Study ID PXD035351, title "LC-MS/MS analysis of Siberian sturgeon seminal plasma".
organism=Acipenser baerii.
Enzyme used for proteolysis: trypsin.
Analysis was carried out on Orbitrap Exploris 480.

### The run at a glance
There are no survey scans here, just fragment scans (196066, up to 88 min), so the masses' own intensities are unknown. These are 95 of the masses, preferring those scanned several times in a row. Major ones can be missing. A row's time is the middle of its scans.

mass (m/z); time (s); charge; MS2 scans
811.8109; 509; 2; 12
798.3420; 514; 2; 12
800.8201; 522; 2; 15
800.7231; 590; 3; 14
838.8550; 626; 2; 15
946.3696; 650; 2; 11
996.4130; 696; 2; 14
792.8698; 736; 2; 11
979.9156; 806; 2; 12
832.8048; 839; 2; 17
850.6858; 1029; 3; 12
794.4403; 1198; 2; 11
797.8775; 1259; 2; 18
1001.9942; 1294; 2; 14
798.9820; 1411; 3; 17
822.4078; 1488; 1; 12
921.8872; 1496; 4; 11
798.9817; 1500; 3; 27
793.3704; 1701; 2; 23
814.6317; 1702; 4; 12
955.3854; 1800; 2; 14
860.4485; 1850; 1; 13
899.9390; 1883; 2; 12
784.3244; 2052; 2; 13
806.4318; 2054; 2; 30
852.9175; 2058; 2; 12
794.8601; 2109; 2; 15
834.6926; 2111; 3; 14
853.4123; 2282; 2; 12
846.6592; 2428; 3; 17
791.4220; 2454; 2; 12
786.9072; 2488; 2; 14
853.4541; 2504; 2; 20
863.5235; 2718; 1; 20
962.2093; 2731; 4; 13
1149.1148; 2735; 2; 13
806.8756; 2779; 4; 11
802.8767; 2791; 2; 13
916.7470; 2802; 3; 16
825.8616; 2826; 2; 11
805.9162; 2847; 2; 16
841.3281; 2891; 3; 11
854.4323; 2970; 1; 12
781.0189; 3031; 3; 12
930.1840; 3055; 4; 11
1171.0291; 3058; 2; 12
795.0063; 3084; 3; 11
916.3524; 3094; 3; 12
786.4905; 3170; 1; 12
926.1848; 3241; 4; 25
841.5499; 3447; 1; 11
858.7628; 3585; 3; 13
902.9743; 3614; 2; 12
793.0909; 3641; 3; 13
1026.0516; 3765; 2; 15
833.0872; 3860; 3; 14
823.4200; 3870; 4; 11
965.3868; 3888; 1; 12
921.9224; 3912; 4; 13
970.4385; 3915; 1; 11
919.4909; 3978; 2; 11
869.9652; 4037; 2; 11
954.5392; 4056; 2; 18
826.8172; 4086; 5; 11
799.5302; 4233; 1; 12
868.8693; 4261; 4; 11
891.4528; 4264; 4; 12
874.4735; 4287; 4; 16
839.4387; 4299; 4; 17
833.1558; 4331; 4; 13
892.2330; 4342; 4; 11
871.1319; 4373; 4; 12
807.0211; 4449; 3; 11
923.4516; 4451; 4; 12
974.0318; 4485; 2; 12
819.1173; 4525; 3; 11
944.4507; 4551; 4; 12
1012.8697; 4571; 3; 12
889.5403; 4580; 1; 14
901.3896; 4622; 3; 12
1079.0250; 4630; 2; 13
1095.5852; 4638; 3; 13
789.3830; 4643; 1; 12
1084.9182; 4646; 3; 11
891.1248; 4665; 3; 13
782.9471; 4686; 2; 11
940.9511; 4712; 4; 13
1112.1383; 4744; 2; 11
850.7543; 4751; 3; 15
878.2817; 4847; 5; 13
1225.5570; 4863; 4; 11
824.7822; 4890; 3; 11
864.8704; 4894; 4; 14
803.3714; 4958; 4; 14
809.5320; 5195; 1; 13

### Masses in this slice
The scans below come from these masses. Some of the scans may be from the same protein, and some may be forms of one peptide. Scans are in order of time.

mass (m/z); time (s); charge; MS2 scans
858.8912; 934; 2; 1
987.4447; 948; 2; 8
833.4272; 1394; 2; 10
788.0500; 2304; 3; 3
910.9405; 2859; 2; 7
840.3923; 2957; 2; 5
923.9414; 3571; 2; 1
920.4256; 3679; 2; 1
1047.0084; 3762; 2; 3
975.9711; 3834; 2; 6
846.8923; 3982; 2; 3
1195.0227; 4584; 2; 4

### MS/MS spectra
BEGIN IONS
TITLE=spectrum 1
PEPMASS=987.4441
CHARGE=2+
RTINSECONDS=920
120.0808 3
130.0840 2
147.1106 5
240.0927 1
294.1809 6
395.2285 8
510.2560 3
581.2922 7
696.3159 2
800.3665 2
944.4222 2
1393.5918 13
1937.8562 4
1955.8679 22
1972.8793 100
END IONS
Peaks accounted for:
ion	m/z
imm. F	120.0808
y1-NH3	130.0840
y1	147.1106
y2	294.1809
y3	395.2285
y4	510.2560
y5	581.2922
y6	696.3159
b6-H2O	800.3665
b8-H2O	944.4222
b12	1393.5918
Suggested sequence: EQQREFGSSQTDADTFK (0.90)

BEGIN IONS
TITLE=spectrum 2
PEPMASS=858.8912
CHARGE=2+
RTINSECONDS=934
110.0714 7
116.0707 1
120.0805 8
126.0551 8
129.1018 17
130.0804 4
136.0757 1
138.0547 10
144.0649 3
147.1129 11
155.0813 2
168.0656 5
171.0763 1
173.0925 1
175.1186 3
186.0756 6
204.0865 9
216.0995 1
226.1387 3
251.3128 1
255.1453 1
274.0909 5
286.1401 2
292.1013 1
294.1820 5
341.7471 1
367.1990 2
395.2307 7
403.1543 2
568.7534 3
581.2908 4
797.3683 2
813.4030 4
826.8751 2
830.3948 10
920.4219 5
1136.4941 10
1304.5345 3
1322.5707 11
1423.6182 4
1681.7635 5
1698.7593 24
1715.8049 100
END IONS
Relative to scan 1, the neutral mass is about 257.11 Da lighter. The peaks in common include that scan's y1, y2, y3 and y5. Moved by the same mass: that scan's b12 to 1136.4941 (b10 here).
Peaks accounted for:
ion	m/z
imm. F	120.0805
y1-H2O	129.1018
y1	147.1129
y2	294.1820
y3	395.2307
b10(2+)	568.7534
y5	581.2908
y7	797.3683
b8	920.4219
b10	1136.4941
b12-H2O	1304.5345
b12	1322.5707
b13	1423.6182
Suggested sequence: QREFGSSQTDADTFK (0.90)

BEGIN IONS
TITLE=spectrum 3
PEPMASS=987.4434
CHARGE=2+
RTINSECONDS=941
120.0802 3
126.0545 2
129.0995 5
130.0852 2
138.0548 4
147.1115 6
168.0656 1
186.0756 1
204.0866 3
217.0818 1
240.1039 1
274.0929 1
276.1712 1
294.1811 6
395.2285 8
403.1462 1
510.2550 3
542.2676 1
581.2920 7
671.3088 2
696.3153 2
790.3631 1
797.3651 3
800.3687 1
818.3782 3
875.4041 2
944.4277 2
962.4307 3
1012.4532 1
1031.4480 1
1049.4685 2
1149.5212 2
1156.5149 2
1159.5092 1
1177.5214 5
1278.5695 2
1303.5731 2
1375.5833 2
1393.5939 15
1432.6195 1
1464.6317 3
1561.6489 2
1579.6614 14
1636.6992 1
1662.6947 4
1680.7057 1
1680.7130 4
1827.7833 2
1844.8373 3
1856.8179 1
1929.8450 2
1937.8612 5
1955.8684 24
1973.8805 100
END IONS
Same precursor as scan 1 and at about the same time. The peaks in common include scan 1's b12, y1, y2, y3, y4, y5 and y6.
Peaks accounted for:
ion	m/z
imm. F	120.0802
y1-NH3	130.0852
y1	147.1115
int(TD)	217.0818
y2-H2O	276.1712
y2	294.1811
y3	395.2285
int(TDAD)	403.1462
y4	510.2550
b4	542.2676
y5	581.2920
b5	671.3088
y6	696.3153
y7	797.3651
b6-H2O	800.3687
b6	818.3782
b7	875.4041
b8-H2O	944.4277
b8	962.4307
y9	1012.4532
b9-H2O	1031.4480
b9	1049.4685
a10	1149.5212
y11	1156.5149
b10-H2O	1159.5092
b10	1177.5214
b11	1278.5695
y12	1303.5731
b12-H2O	1375.5833
b12	1393.5939
y13	1432.6195
b13	1464.6317
b14-H2O	1561.6489
b14	1579.6614
b15-H2O	1662.6947
b15	1680.7130
b16	1827.7833
y16	1844.8373
precursor	1973.8805
Suggested sequence: EQQREFGSSQTDADTFK (0.99)

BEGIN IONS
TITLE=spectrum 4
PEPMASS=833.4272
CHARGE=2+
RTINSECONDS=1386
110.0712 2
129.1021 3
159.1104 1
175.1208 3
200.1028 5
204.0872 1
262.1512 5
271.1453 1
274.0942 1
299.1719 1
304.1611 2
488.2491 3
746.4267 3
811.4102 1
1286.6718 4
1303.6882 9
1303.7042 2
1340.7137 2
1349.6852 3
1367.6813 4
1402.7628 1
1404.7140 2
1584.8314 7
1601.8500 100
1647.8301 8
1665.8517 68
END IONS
Peaks accounted for:
ion	m/z
imm. H	110.0712
y1	175.1208
b2	200.1028
y2	262.1512
b3	299.1719
y4	488.2491
y12-CH4SO	1303.6882
b13-CH4SO	1340.7137
y12-H2O	1349.6852
y12	1367.6813
y13-CH4SO	1402.7628
b13	1404.7140
precursor	1665.8517
Suggested sequence: AQVPAHAVM[Oxidation]TRPESR (0.80) or AQVP[Oxidation]AHAVMTRPESR (0.05)
Positional isomers that this scan does not fully resolve.

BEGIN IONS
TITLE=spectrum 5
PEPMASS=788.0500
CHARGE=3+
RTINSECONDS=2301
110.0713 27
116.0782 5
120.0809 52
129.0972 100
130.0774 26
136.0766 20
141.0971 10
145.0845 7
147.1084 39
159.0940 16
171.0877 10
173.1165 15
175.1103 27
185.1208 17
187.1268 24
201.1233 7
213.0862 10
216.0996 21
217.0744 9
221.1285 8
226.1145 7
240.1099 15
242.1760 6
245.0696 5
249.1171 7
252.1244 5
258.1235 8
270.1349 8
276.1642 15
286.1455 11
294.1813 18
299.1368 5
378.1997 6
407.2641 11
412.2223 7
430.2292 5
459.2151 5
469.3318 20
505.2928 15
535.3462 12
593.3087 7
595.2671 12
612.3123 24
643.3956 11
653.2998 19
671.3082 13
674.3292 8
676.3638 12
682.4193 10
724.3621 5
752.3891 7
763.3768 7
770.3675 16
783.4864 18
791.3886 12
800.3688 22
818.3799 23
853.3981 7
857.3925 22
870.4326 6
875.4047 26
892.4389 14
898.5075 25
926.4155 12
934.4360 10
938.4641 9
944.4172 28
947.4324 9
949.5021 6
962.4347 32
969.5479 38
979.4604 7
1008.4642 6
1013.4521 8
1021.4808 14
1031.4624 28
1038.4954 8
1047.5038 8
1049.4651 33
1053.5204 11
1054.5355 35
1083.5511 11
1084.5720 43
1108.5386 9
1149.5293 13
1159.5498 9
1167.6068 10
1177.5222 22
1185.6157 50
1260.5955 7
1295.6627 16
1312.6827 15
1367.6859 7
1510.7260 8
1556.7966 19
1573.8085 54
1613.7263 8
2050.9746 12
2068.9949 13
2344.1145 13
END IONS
Relative to scan 1, the neutral mass is about 388.25 Da heavier. Shared peaks include that scan's y2. Moved by the same mass: scan 1's y3 to 783.4864 (y6 here), y4 to 898.5075 (y7 here), y5 to 969.5479 (y8 here), y6 to 1084.5720 (y9 here).
Peaks accounted for:
ion	m/z
imm. F	120.0809
y2	294.1813
y3	407.2641
y10(2+)	593.3087
b5-H2O	653.2998
b5	671.3082
y5	682.4193
y6	783.4864
b6-H2O	800.3688
b6	818.3799
b7-H2O	857.3925
b7	875.4047
y7	898.5075
a8	934.4360
b8-H2O	944.4172
b8	962.4347
y8	969.5479
b9-H2O	1031.4624
b9	1049.4651
y9	1084.5720
y19-NH3(2+)	1108.5386
a10	1149.5293
y10-H2O	1167.6068
b10	1177.5222
y10	1185.6157
y11-H2O	1295.6627
b18-H2O	2050.9746
b18	2068.9949
Suggested sequence: EQQREFGSSQTDADTFKLFK (0.99)

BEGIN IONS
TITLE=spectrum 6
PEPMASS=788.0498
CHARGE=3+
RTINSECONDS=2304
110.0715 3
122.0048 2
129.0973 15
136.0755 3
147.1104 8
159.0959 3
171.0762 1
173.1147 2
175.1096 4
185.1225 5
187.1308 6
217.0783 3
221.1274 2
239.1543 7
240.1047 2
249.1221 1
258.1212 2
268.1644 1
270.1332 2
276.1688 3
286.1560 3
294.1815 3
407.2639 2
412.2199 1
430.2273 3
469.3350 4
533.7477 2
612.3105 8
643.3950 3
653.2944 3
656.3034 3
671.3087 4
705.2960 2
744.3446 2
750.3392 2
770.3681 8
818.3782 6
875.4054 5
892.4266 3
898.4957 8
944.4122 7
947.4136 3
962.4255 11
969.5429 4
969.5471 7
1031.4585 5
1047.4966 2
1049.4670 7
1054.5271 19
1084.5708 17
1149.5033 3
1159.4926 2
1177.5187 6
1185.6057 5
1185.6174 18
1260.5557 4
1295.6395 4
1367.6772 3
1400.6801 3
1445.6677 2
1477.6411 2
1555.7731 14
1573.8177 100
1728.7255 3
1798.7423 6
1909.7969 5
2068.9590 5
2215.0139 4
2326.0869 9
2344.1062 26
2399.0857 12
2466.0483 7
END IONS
The same precursor as scan 5 and at about the same time. The peaks in common include scan 5's b10, b18, y2, y3, y7, y8, y9 and y10.
Peaks accounted for:
ion	m/z
y1	147.1104
y2-H2O	276.1688
y2	294.1815
y3	407.2639
b5-H2O	653.2944
b5	671.3087
b6	818.3782
b7	875.4054
y7	898.4957
b8-H2O	944.4122
b8	962.4255
y8	969.5429
b9-H2O	1031.4585
b9	1049.4670
y9	1084.5708
b10-H2O	1159.4926
b10	1177.5187
y10	1185.6174
b11-H2O	1260.5557
y11-H2O	1295.6395
y12	1400.6801
b18	2068.9590
Suggested sequence: EQQREFGSSQTDADTFKLFK (0.99)

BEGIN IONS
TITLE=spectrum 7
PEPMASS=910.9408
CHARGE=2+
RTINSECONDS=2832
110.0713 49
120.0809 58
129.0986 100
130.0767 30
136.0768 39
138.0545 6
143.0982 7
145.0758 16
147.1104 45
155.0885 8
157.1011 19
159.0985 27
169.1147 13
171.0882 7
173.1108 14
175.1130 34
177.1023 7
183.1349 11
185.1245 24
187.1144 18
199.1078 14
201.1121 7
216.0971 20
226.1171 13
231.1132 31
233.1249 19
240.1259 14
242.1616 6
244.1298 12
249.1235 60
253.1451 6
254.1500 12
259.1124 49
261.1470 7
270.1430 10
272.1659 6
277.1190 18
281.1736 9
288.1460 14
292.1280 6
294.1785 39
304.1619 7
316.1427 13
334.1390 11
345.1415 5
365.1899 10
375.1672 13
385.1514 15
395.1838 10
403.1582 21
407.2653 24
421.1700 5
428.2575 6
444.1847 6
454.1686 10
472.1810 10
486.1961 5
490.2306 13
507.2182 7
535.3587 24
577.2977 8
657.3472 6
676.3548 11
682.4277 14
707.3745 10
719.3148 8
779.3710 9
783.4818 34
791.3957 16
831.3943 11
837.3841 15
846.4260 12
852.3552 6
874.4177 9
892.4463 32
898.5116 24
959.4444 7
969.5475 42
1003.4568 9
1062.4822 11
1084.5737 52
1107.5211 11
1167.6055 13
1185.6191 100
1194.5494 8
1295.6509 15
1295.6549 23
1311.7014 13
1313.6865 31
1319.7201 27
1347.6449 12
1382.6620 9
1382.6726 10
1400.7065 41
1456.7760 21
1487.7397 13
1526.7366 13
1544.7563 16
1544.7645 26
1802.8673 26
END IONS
Relative to scan 6, this peptide measures about 541.26 Da lighter. Recurring here: scan 6's y1, y2, y3, y7, y8, y9, y10 and y12. Moved by the same mass: that scan's b6 to 277.1190 (b2 here), b7 to 334.1390 (b3 here), b8 to 421.1700 (b4 here).
Peaks accounted for:
ion	m/z
imm. F	120.0809
y1	147.1104
int(SQ)	216.0971
a2	249.1235
b2-H2O	259.1124
b2	277.1190
int(FGS)	292.1280
y2	294.1785
b3	334.1390
int(QTD)	345.1415
b4-H2O	403.1582
y3	407.2653
b4	421.1700
y4	535.3587
y11(2+)	657.3472
y5	682.4277
y6	783.4818
y15(2+)	846.4260
y7	898.5116
y8	969.5475
y9	1084.5737
y10-H2O	1167.6055
y10	1185.6191
y11-H2O	1295.6549
y11	1313.6865
y12-H2O	1382.6726
y12	1400.7065
y13	1487.7397
y14-H2O	1526.7366
y14	1544.7563
Suggested sequence: EFGSSQTDADTFKLFK (0.99)

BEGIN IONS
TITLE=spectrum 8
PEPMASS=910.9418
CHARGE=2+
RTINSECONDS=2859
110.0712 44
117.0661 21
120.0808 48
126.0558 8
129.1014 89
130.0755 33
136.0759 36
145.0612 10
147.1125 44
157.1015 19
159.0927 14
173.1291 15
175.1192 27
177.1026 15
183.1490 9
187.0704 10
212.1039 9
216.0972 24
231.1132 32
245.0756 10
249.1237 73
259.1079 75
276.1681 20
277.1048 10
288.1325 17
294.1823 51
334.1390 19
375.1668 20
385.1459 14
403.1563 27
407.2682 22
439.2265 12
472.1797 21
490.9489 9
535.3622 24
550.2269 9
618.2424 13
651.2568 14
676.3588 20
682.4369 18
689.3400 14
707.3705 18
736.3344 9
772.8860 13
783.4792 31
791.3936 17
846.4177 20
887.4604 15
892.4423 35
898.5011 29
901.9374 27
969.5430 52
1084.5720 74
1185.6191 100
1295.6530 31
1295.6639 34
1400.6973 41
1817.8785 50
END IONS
Same precursor as scan 7 and at about the same time. The peaks in common include scan 7's y5, y6, y7, y8, y9, y10, y12 and y15(2+).
Peaks accounted for:
ion	m/z
int(GS-CO)	117.0661
imm. F	120.0808
y1-H2O	129.1014
int(GS)	145.0612
y1	147.1125
int(DA)	187.0704
int(SQ)	216.0972
a2	249.1237
b2-H2O	259.1079
y2	294.1823
b3	334.1390
b4-H2O	403.1563
y3	407.2682
y4	535.3622
y5	682.4369
y14(2+)	772.8860
y6	783.4792
y15(2+)	846.4177
y7	898.5011
precursor-H2O(2+)	901.9374
y8	969.5430
y9	1084.5720
y10	1185.6191
y11-H2O	1295.6639
y12	1400.6973
Suggested sequence: EFGSSQTDADTFKLFK (0.99)

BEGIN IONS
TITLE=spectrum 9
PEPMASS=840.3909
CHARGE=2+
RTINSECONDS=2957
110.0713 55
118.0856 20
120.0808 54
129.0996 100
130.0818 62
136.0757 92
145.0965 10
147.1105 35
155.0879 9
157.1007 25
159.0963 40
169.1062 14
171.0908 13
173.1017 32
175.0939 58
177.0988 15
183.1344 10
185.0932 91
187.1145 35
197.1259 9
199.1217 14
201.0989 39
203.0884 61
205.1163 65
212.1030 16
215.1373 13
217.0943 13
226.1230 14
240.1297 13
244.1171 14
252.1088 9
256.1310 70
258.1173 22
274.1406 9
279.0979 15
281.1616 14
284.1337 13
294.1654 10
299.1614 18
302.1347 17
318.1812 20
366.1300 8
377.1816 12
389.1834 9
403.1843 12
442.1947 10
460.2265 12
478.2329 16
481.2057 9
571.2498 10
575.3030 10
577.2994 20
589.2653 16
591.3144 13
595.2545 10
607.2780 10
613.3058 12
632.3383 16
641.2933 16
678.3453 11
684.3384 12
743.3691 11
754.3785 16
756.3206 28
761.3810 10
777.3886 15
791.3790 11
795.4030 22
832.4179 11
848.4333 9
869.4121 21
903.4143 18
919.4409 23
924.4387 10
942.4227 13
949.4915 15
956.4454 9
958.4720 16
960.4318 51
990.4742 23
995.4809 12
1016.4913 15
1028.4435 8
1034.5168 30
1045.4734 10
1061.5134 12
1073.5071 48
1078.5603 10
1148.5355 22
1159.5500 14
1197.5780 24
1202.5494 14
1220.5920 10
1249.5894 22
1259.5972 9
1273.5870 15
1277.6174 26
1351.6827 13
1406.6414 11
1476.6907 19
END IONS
Peaks accounted for:
ion	m/z
y1	118.0856
imm. F	120.0808
imm. Y	136.0757
b2-H2O	185.0932
y2	205.1163
b3-H2O	256.1310
b3	274.1406
y3-H2O	302.1347
int(GFL)	318.1812
int(YDS)	366.1300
b4	403.1843
b5-H2O	442.1947
int(GKEY)	478.2329
b6-H2O	589.2653
b6	607.2780
b8	777.3886
y7	903.4143
y8-H2O	942.4227
y8	960.4318
b10-H2O	1016.4913
b10	1034.5168
y9	1073.5071
b11	1197.5780
y10-H2O	1202.5494
y10	1220.5920
y11-H2O	1259.5972
y11	1277.6174
y12	1406.6414
Suggested sequence: TTAEGFLGKEYYDSV (0.99)

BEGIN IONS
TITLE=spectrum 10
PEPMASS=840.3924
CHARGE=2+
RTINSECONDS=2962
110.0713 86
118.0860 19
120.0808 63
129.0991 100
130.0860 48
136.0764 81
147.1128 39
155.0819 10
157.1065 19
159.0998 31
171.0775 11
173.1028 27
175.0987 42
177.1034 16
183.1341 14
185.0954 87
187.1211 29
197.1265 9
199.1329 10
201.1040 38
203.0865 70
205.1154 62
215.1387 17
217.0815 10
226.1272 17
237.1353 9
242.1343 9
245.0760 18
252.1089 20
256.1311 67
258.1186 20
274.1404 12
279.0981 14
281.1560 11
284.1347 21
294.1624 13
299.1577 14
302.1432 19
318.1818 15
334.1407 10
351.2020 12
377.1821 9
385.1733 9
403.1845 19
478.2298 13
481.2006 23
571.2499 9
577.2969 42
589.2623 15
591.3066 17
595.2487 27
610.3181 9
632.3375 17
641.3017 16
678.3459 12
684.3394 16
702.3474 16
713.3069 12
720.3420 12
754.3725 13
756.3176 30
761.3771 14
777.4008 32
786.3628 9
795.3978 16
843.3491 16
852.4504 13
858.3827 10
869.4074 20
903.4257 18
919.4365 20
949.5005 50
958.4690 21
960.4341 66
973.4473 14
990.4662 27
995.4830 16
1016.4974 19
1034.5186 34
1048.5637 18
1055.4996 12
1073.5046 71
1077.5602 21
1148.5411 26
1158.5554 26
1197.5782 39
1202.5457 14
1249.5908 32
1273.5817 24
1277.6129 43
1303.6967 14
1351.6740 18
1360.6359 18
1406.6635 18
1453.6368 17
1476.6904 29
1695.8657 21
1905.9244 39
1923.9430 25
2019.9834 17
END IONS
The same precursor as scan 9 and at about the same time. Recurring here: that scan's b11, y1, y2, y7, y8, y9, y11 and y12.
Peaks accounted for:
ion	m/z
y1	118.0860
imm. F	120.0808
imm. Y	136.0764
b2-H2O	185.0954
y2	205.1154
b3-H2O	256.1311
b3	274.1404
int(GFL)	318.1818
int(EGF)	334.1407
b4-H2O	385.1733
b4	403.1845
int(GKEY)	478.2298
b6-H2O	589.2623
b7-H2O	702.3474
b7	720.3420
y7	903.4257
y8	960.4341
b10-H2O	1016.4974
b10	1034.5186
y9-H2O	1055.4996
y9	1073.5046
b11	1197.5782
y11	1277.6129
b12	1360.6359
y12	1406.6635
Suggested sequence: TTAEGFLGKEYYDSV (0.99)

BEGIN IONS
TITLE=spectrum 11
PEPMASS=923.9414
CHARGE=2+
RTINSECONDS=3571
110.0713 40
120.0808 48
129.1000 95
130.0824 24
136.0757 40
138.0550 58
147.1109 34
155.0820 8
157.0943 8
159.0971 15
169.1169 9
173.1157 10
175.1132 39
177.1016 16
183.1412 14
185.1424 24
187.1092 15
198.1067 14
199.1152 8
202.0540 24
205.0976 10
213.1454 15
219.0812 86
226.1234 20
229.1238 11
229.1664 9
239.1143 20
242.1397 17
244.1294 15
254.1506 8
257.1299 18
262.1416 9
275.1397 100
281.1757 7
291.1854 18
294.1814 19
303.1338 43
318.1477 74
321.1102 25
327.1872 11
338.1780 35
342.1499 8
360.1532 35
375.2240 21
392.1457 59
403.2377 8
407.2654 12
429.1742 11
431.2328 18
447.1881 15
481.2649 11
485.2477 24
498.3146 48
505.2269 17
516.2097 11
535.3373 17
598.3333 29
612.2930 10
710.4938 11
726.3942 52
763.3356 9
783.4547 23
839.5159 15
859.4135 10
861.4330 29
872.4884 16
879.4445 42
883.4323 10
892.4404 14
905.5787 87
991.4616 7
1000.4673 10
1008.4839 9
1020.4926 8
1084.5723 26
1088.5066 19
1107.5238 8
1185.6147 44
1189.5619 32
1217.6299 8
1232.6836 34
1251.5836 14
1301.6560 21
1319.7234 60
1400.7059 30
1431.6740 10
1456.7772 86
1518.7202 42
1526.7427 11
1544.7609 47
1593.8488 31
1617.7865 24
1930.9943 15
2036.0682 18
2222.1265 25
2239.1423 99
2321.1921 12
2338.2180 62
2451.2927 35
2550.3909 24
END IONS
Against scan 8, the neutral mass is about 26.00 Da heavier. The peaks in common include that scan's y1, y2, y3, y9, y10 and y12.
Peaks accounted for:
ion	m/z
imm. F	120.0808
y1	147.1109
a2	275.1397
y2	294.1814
b2	303.1338
b3	360.1532
y3	407.2654
b4-H2O	429.1742
b4	447.1881
b5-H2O	516.2097
y9	1084.5723
y10	1185.6147
y12	1400.7059
y14-H2O	1526.7427
y14	1544.7609
Suggested sequence: [Delta:H(2)C(2)]-EFGSSQTDADTFKLFK (0.85)

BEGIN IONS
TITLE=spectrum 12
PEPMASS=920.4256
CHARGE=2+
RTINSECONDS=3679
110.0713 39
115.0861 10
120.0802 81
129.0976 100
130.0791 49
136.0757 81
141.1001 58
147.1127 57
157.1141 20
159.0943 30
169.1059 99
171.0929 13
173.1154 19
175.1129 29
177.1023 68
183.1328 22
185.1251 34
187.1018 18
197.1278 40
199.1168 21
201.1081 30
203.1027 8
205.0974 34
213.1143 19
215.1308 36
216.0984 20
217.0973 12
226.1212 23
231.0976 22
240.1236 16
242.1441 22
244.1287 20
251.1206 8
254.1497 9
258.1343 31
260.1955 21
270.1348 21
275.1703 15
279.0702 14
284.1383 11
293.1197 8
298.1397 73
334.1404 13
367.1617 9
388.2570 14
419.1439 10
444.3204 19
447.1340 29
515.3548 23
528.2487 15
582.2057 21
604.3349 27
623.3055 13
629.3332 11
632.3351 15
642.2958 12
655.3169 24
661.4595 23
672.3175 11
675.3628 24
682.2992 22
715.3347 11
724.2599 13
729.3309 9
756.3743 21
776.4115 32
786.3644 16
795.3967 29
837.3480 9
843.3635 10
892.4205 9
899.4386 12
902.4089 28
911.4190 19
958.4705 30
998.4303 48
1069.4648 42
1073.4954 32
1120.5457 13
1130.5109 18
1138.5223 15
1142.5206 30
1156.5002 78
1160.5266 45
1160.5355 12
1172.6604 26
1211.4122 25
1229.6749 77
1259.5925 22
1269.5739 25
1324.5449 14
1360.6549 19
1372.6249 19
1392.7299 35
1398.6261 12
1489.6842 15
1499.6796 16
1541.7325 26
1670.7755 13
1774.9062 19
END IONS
Peaks accounted for:
ion	m/z
imm. F	120.0802
imm. Y	136.0757
a2	177.1023
b2	205.0974
b9-H2O(2+)	528.2487
b6	632.3351
b12-NH3(2+)	672.3175
b7	795.3967
precursor-H2O(2+)	911.4190
b8	958.4705
b9	1073.4954
b10-H2O	1142.5206
b10	1160.5266
b11	1259.5925
b12	1360.6549
Suggested sequence: GFLGKEYYDSVTGLAAC[Methylthio] (0.75)

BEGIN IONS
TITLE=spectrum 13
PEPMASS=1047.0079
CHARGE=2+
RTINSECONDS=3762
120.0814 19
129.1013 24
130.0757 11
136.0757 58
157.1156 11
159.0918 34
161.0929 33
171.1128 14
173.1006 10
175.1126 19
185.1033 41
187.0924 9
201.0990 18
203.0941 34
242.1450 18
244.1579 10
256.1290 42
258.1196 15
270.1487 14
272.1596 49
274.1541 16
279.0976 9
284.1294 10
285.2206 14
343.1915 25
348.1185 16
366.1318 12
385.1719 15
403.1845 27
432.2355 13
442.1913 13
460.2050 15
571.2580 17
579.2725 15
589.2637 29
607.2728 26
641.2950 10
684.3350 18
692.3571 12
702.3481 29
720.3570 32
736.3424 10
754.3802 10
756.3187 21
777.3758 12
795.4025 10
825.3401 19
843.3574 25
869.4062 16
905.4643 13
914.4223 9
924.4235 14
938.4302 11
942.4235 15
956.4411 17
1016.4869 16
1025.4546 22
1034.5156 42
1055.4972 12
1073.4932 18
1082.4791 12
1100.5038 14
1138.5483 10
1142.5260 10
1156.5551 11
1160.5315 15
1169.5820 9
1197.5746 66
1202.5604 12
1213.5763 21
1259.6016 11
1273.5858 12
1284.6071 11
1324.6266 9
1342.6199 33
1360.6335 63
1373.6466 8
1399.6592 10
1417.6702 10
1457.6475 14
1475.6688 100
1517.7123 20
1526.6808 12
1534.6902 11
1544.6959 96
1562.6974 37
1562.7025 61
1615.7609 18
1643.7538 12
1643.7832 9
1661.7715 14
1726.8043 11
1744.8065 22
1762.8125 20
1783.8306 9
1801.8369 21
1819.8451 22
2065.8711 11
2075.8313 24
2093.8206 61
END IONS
Against scan 10, the neutral mass is about 413.23 Da heavier. Shared peaks include that scan's b4, b7, b10, b11 and b12. Moved by the same mass: scan 10's y8 to 1373.6466 (y13 here).
Peaks accounted for:
ion	m/z
imm. F	120.0814
imm. Y	136.0757
y2	161.0929
int(LG)	171.1128
b3-H2O	256.1290
int(TGL)	272.1596
int(YD)	279.0976
int(YDS-H2O)	348.1185
int(YDS)	366.1318
b4-H2O	385.1719
b4	403.1845
b5-H2O	442.1913
b5	460.2050
b6-H2O	589.2637
b6	607.2728
a7	692.3571
b7-H2O	702.3481
b7	720.3570
b8	777.3758
b9	905.4643
b10-H2O	1016.4869
b10	1034.5156
a11	1169.5820
b11	1197.5746
b12-H2O	1342.6199
b12	1360.6335
y13	1373.6466
b13-H2O	1457.6475
b13	1475.6688
b14-H2O	1544.6959
b14	1562.7025
b15-H2O	1643.7538
b15	1661.7715
b16-H2O	1744.8065
b16	1762.8125
b17-H2O	1801.8369
b17	1819.8451
Suggested sequence: TTAEGFLGKEYYDSVTGLAA (0.99)

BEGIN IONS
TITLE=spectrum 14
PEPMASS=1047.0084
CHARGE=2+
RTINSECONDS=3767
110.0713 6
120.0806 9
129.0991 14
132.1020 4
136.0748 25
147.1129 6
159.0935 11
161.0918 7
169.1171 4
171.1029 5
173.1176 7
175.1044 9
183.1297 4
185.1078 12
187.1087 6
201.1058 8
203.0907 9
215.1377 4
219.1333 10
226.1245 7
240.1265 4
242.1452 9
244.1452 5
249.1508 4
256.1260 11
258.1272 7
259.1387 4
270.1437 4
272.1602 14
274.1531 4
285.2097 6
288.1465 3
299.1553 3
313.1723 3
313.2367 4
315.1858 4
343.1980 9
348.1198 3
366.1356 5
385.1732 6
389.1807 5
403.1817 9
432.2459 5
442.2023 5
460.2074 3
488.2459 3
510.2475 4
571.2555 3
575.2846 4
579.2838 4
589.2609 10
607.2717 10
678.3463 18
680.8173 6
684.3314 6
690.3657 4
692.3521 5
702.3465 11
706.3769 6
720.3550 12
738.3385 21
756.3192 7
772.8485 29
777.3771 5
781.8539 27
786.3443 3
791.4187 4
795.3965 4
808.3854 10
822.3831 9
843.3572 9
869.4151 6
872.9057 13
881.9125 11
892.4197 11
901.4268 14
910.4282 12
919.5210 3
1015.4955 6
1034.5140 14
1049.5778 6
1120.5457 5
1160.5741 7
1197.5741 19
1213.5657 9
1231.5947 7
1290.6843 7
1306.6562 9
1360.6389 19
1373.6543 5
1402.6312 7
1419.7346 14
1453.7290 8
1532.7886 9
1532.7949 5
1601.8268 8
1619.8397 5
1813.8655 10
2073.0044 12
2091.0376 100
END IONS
Same precursor as scan 13 and at about the same time. Shared peaks include scan 13's b6, b7, b8, b10, b11, b12, y2 and y13.
Peaks accounted for:
ion	m/z
imm. F	120.0806
imm. Y	136.0748
y2	161.0918
b3-H2O	256.1260
int(TGL)	272.1602
int(TGLA)	343.1980
b4-H2O	385.1732
b4	403.1817
y5	432.2459
b5	460.2074
b6-H2O	589.2609
b6	607.2717
b12(2+)	680.8173
b7-H2O	702.3465
b7	720.3550
b13(2+)	738.3385
b14-H2O(2+)	772.8485
b8	777.3771
b14(2+)	781.8539
b15-H2O(2+)	822.3831
b16-H2O(2+)	872.9057
b16(2+)	881.9125
b17(2+)	910.4282
b10	1034.5140
b11	1197.5741
b12	1360.6389
y13	1373.6543
Suggested sequence: TTAEGFLGKEYYDSVTGLAA (0.99)

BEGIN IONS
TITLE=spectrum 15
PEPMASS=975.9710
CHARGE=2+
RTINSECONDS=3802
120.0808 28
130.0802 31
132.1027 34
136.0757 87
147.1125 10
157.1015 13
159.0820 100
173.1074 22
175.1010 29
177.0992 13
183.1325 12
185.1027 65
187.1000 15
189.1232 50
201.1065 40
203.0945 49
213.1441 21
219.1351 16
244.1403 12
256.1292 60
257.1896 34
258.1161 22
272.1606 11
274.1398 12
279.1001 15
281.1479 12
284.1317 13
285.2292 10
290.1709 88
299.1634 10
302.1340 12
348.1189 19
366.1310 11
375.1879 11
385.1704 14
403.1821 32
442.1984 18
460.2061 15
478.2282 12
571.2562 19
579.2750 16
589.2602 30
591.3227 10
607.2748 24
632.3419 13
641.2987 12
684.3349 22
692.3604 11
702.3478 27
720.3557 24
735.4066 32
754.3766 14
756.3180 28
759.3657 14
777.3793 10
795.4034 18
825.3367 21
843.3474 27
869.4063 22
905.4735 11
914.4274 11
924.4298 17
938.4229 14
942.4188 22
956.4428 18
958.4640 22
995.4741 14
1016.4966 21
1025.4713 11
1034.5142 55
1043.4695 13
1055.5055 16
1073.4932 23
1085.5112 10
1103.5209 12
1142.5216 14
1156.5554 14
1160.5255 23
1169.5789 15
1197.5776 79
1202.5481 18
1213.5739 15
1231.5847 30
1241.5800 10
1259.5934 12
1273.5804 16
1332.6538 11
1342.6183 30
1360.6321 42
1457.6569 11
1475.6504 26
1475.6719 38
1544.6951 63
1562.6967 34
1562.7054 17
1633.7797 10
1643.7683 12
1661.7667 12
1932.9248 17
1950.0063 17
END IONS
Relative to scan 13, this peptide measures about 142.07 Da lighter. Shared peaks include scan 13's b8, b9, b10, b11, b12, b13, b14 and b15. Shifted by that mass: scan 13's y13 to 1231.5847 (y11 here).
Peaks accounted for:
ion	m/z
imm. F	120.0808
y1	132.1027
imm. Y	136.0757
y2	189.1232
b3-H2O	256.1292
y3-H2O	272.1606
b3	274.1398
int(YD)	279.1001
y3	290.1709
int(TAE)	302.1340
int(YDS-H2O)	348.1189
int(YDS)	366.1310
a4	375.1879
b4-H2O	385.1704
b4	403.1821
b5	460.2061
int(GKEY)	478.2282
y10-NH3(2+)	579.2750
b6-H2O	589.2602
b6	607.2748
a7	692.3604
b7-H2O	702.3478
b7	720.3557
b8-H2O	759.3657
b8	777.3793
b9	905.4735
b10-H2O	1016.4966
b10	1034.5142
y10-H2O	1156.5554
a11	1169.5789
b11	1197.5776
y11-H2O	1213.5739
y11	1231.5847
a12	1332.6538
b12	1360.6321
b13-H2O	1457.6569
b13	1475.6719
b14-H2O	1544.6951
b14	1562.6967
a15	1633.7797
b15-H2O	1643.7683
b15	1661.7667
Suggested sequence: TTAEGFLGKEYYDSVTGL (0.99)

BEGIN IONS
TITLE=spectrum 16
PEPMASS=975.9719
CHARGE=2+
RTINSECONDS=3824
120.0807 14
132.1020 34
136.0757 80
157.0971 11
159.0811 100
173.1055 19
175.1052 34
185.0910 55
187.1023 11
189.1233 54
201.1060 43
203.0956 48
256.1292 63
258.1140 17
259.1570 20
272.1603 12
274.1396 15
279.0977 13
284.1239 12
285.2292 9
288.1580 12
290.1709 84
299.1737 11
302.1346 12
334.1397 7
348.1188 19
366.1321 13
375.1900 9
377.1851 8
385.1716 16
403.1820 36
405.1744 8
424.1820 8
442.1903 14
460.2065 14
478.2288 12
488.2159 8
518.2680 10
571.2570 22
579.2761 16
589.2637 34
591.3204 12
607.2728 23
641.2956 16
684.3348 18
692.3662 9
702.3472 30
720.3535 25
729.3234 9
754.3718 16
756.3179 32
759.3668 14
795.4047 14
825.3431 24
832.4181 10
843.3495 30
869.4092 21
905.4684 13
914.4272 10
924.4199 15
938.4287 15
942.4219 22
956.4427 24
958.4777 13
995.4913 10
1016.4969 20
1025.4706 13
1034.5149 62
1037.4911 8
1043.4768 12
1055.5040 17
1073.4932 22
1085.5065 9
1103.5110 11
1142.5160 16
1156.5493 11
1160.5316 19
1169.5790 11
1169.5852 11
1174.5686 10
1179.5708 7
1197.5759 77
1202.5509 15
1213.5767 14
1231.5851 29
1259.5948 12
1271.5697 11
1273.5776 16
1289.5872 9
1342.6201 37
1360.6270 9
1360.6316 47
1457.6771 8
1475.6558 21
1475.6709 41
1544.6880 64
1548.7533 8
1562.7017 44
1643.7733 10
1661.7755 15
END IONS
Same precursor as scan 15 and at about the same time. Shared peaks include that scan's b12, b13, b14, b15, y1, y2, y3 and y11.
Peaks accounted for:
ion	m/z
imm. F	120.0807
y1	132.1020
imm. Y	136.0757
a2	175.1052
b2-H2O	185.0910
y2	189.1233
b3-H2O	256.1292
y3-H2O	272.1603
b3	274.1396
int(YD)	279.0977
int(TAE-H2O)	284.1239
int(SVT)	288.1580
y3	290.1709
int(TAE)	302.1346
int(EGF)	334.1397
int(YDS-H2O)	348.1188
int(YDS)	366.1321
a4	375.1900
b4-H2O	385.1716
b4	403.1820
int(AEGF)	405.1744
b5-H2O	442.1903
b5	460.2065
int(GKEY)	478.2288
y10-NH3(2+)	579.2761
b6-H2O	589.2637
b6	607.2728
a7	692.3662
b7-H2O	702.3472
b7	720.3535
b8-H2O	759.3668
b9	905.4684
b10-H2O	1016.4969
b10	1034.5149
y10-H2O	1156.5493
a11	1169.5852
y10	1174.5686
b11-H2O	1179.5708
b11	1197.5759
y11-H2O	1213.5767
y11	1231.5851
b12-H2O	1342.6201
b12	1360.6316
b13	1475.6709
b14-H2O	1544.6880
y14	1548.7533
b14	1562.7017
b15-H2O	1643.7733
b15	1661.7755
Suggested sequence: TTAEGFLGKEYYDSVTGL (0.99)

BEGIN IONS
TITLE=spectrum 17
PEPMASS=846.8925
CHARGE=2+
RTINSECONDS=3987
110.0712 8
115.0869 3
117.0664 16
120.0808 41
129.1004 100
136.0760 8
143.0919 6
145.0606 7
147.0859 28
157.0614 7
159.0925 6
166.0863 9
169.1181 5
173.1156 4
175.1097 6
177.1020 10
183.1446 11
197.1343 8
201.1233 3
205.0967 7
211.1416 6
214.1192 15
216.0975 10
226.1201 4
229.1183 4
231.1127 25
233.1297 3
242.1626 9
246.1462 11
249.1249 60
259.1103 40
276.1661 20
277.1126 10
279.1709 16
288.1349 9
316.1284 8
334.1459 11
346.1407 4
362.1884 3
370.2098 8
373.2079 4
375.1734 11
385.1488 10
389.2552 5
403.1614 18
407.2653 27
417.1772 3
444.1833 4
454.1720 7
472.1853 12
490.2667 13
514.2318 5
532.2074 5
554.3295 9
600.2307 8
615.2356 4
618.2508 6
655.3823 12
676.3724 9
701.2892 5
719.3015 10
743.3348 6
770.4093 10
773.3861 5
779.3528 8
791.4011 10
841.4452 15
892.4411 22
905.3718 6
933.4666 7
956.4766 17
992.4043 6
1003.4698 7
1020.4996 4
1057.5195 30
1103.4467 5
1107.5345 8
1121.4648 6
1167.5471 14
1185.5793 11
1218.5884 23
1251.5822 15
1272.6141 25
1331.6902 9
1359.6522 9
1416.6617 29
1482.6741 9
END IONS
Compared with scan 7, the neutral mass is about 128.10 Da lighter. Shifted by that mass: scan 7's y2 to 166.0863 (y1 here), y3 to 279.1709 (y2 here), y4 to 407.2653 (y3 here), y5 to 554.3295 (y4 here), y6 to 655.3823 (y5 here).
Peaks accounted for:
ion	m/z
int(GS-CO)	117.0664
imm. F	120.0808
int(GS)	145.0606
y1	166.0863
int(FG-CO)	177.1020
int(FG)	205.0967
int(SQ)	216.0975
a2	249.1249
b2-H2O	259.1103
y2	279.1709
b3-H2O	316.1284
y3-H2O	389.2552
b4-H2O	403.1614
y3	407.2653
y4	554.3295
b6-H2O	618.2508
y5	655.3823
b7-H2O	719.3015
y6	770.4093
y7	841.4452
b9-H2O	905.3718
y8	956.4766
y9	1057.5195
y10	1185.5793
y11	1272.6141
y12	1359.6522
y13	1416.6617
Suggested sequence: EFGSSQTDADTFKLF (0.99)

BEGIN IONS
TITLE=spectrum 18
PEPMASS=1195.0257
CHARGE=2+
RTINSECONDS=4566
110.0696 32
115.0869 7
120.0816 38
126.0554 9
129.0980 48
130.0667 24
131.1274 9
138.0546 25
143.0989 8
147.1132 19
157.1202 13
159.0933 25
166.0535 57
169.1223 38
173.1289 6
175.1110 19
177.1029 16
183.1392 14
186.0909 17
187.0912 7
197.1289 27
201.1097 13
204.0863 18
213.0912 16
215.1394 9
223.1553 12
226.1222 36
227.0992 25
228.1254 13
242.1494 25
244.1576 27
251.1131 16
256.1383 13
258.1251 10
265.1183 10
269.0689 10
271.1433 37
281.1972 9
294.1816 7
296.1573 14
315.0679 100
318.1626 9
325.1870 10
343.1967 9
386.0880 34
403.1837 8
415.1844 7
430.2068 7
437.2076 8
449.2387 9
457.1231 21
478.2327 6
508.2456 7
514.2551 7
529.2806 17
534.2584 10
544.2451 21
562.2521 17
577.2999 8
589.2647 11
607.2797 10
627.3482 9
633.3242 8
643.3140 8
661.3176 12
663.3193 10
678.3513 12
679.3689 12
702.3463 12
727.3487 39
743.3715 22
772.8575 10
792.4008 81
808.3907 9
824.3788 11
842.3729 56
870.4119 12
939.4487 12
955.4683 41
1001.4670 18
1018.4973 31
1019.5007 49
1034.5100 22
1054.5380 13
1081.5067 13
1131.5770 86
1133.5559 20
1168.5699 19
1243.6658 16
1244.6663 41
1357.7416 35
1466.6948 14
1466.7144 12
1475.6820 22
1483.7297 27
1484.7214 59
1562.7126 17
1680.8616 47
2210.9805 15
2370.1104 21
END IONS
Compared with scan 14, the neutral mass is about 296.03 Da heavier. Recurring here: scan 14's b4, b6 and b10. Moved by the same mass: scan 14's y2 to 457.1231 (y4 here).
Peaks accounted for:
ion	m/z
imm. F	120.0816
y1	166.0535
a2	175.1110
y3	386.0880
b4	403.1837
y4	457.1231
b6-H2O	589.2647
b6	607.2797
b7-H2O	702.3463
b14-H2O(2+)	772.8575
b10	1034.5100
b13	1475.6820
b14	1562.7126
Suggested sequence: TTAEGFLGKEYYDSVTGLAAC[Methylthio]M[Oxidation] (0.85)

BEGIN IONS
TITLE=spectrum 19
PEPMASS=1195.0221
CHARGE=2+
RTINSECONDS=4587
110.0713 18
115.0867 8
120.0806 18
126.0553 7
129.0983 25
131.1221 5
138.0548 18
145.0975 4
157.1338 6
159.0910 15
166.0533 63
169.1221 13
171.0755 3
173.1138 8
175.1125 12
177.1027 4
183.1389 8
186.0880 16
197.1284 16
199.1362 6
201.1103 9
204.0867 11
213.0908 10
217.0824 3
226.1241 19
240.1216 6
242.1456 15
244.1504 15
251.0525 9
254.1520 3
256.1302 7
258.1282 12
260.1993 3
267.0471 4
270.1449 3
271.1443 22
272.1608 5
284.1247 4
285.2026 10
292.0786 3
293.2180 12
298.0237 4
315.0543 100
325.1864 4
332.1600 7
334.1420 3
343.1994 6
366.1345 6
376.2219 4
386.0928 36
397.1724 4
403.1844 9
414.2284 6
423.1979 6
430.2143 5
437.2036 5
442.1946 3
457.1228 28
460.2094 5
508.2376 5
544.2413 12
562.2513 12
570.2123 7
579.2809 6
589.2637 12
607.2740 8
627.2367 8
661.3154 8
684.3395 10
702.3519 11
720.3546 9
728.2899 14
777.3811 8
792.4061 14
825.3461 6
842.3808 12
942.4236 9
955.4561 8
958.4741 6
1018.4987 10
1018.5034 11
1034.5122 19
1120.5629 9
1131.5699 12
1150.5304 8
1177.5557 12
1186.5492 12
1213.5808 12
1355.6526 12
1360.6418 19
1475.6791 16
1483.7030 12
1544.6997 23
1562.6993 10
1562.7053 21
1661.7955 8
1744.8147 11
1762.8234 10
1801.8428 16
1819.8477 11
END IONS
Same precursor as scan 18 and at about the same time. Recurring here: that scan's b4, b6, b10, b13, b14, y1, y3 and y4.
Peaks accounted for:
ion	m/z
imm. F	120.0806
y1	166.0533
y2-CH4SO	251.0525
int(TGL-H2O)	254.1520
b3-H2O	256.1302
int(TGL)	272.1608
int(AAC[Methylthio])	292.0786
y2	315.0543
int(EGF)	334.1420
int(TGLA)	343.1994
int(YDS)	366.1345
y3	386.0928
b4	403.1844
b5-H2O	442.1946
y4	457.1228
b5	460.2094
y5	570.2123
a6	579.2809
b6-H2O	589.2637
b6	607.2740
y6	627.2367
b7-H2O	702.3519
b7	720.3546
y7	728.2899
b8	777.3811
b18-NH3(2+)	958.4741
b10	1034.5122
b12	1360.6418
b13	1475.6791
b14-H2O	1544.6997
b14	1562.6993
b15	1661.7955
b16-H2O	1744.8147
b16	1762.8234
b17-H2O	1801.8428
b17	1819.8477
Suggested sequence: TTAEGFLGKEYYDSVTGLAAC[Methylthio]M[Oxidation] (0.99)

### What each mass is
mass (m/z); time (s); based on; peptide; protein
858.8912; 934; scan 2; QREFGSSQTDADTFK; Transferrin-like domain-containing protein (A0A662YXR3)
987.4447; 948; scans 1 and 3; EQQREFGSSQTDADTFK; Transferrin-like domain-containing protein (A0A662YXR3)
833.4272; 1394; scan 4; AQVPAHAVM[Oxidation]TRPESR (site uncertain); Transferrin-like domain-containing protein (A0A662YXR3)
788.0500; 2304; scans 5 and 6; EQQREFGSSQTDADTFKLFK; Transferrin-like domain-containing protein (A0A662YXR3)
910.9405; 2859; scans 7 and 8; EFGSSQTDADTFKLFK; Transferrin-like domain-containing protein (A0A662YXR3)
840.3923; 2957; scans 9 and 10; TTAEGFLGKEYYDSV; Transferrin-like domain-containing protein (A0A662YXR3)
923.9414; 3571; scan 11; [Delta:H(2)C(2)]-EFGSSQTDADTFKLFK; Transferrin-like domain-containing protein (A0A662YXR3)
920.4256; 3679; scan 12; GFLGKEYYDSVTGLAAC[Methylthio] (uncertain); Transferrin-like domain-containing protein (A0A662YXR3), if the peptide is right
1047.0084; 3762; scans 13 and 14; TTAEGFLGKEYYDSVTGLAA; Transferrin-like domain-containing protein (A0A662YXR3)
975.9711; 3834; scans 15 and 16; TTAEGFLGKEYYDSVTGL; Transferrin-like domain-containing protein (A0A662YXR3)
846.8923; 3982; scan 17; EFGSSQTDADTFKLF; Transferrin-like domain-containing protein (A0A662YXR3)
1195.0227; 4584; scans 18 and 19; TTAEGFLGKEYYDSVTGLAAC[Methylthio]M[Oxidation]; Transferrin-like domain-containing protein (A0A662YXR3)

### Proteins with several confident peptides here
- Scans 1, 2, 3, 4, 5, 6, 7, 8, 9, 10, 11, 13, 14, 15, 16, 17, 18 and 19: 10 peptides of Transferrin-like domain-containing protein (EOD39_7237, A0A662YXR3, Acipenser ruthenus). These scans cover residues 622-636, 645-664 and 686-707 of its 734 residues. Scan 12 may belong here too.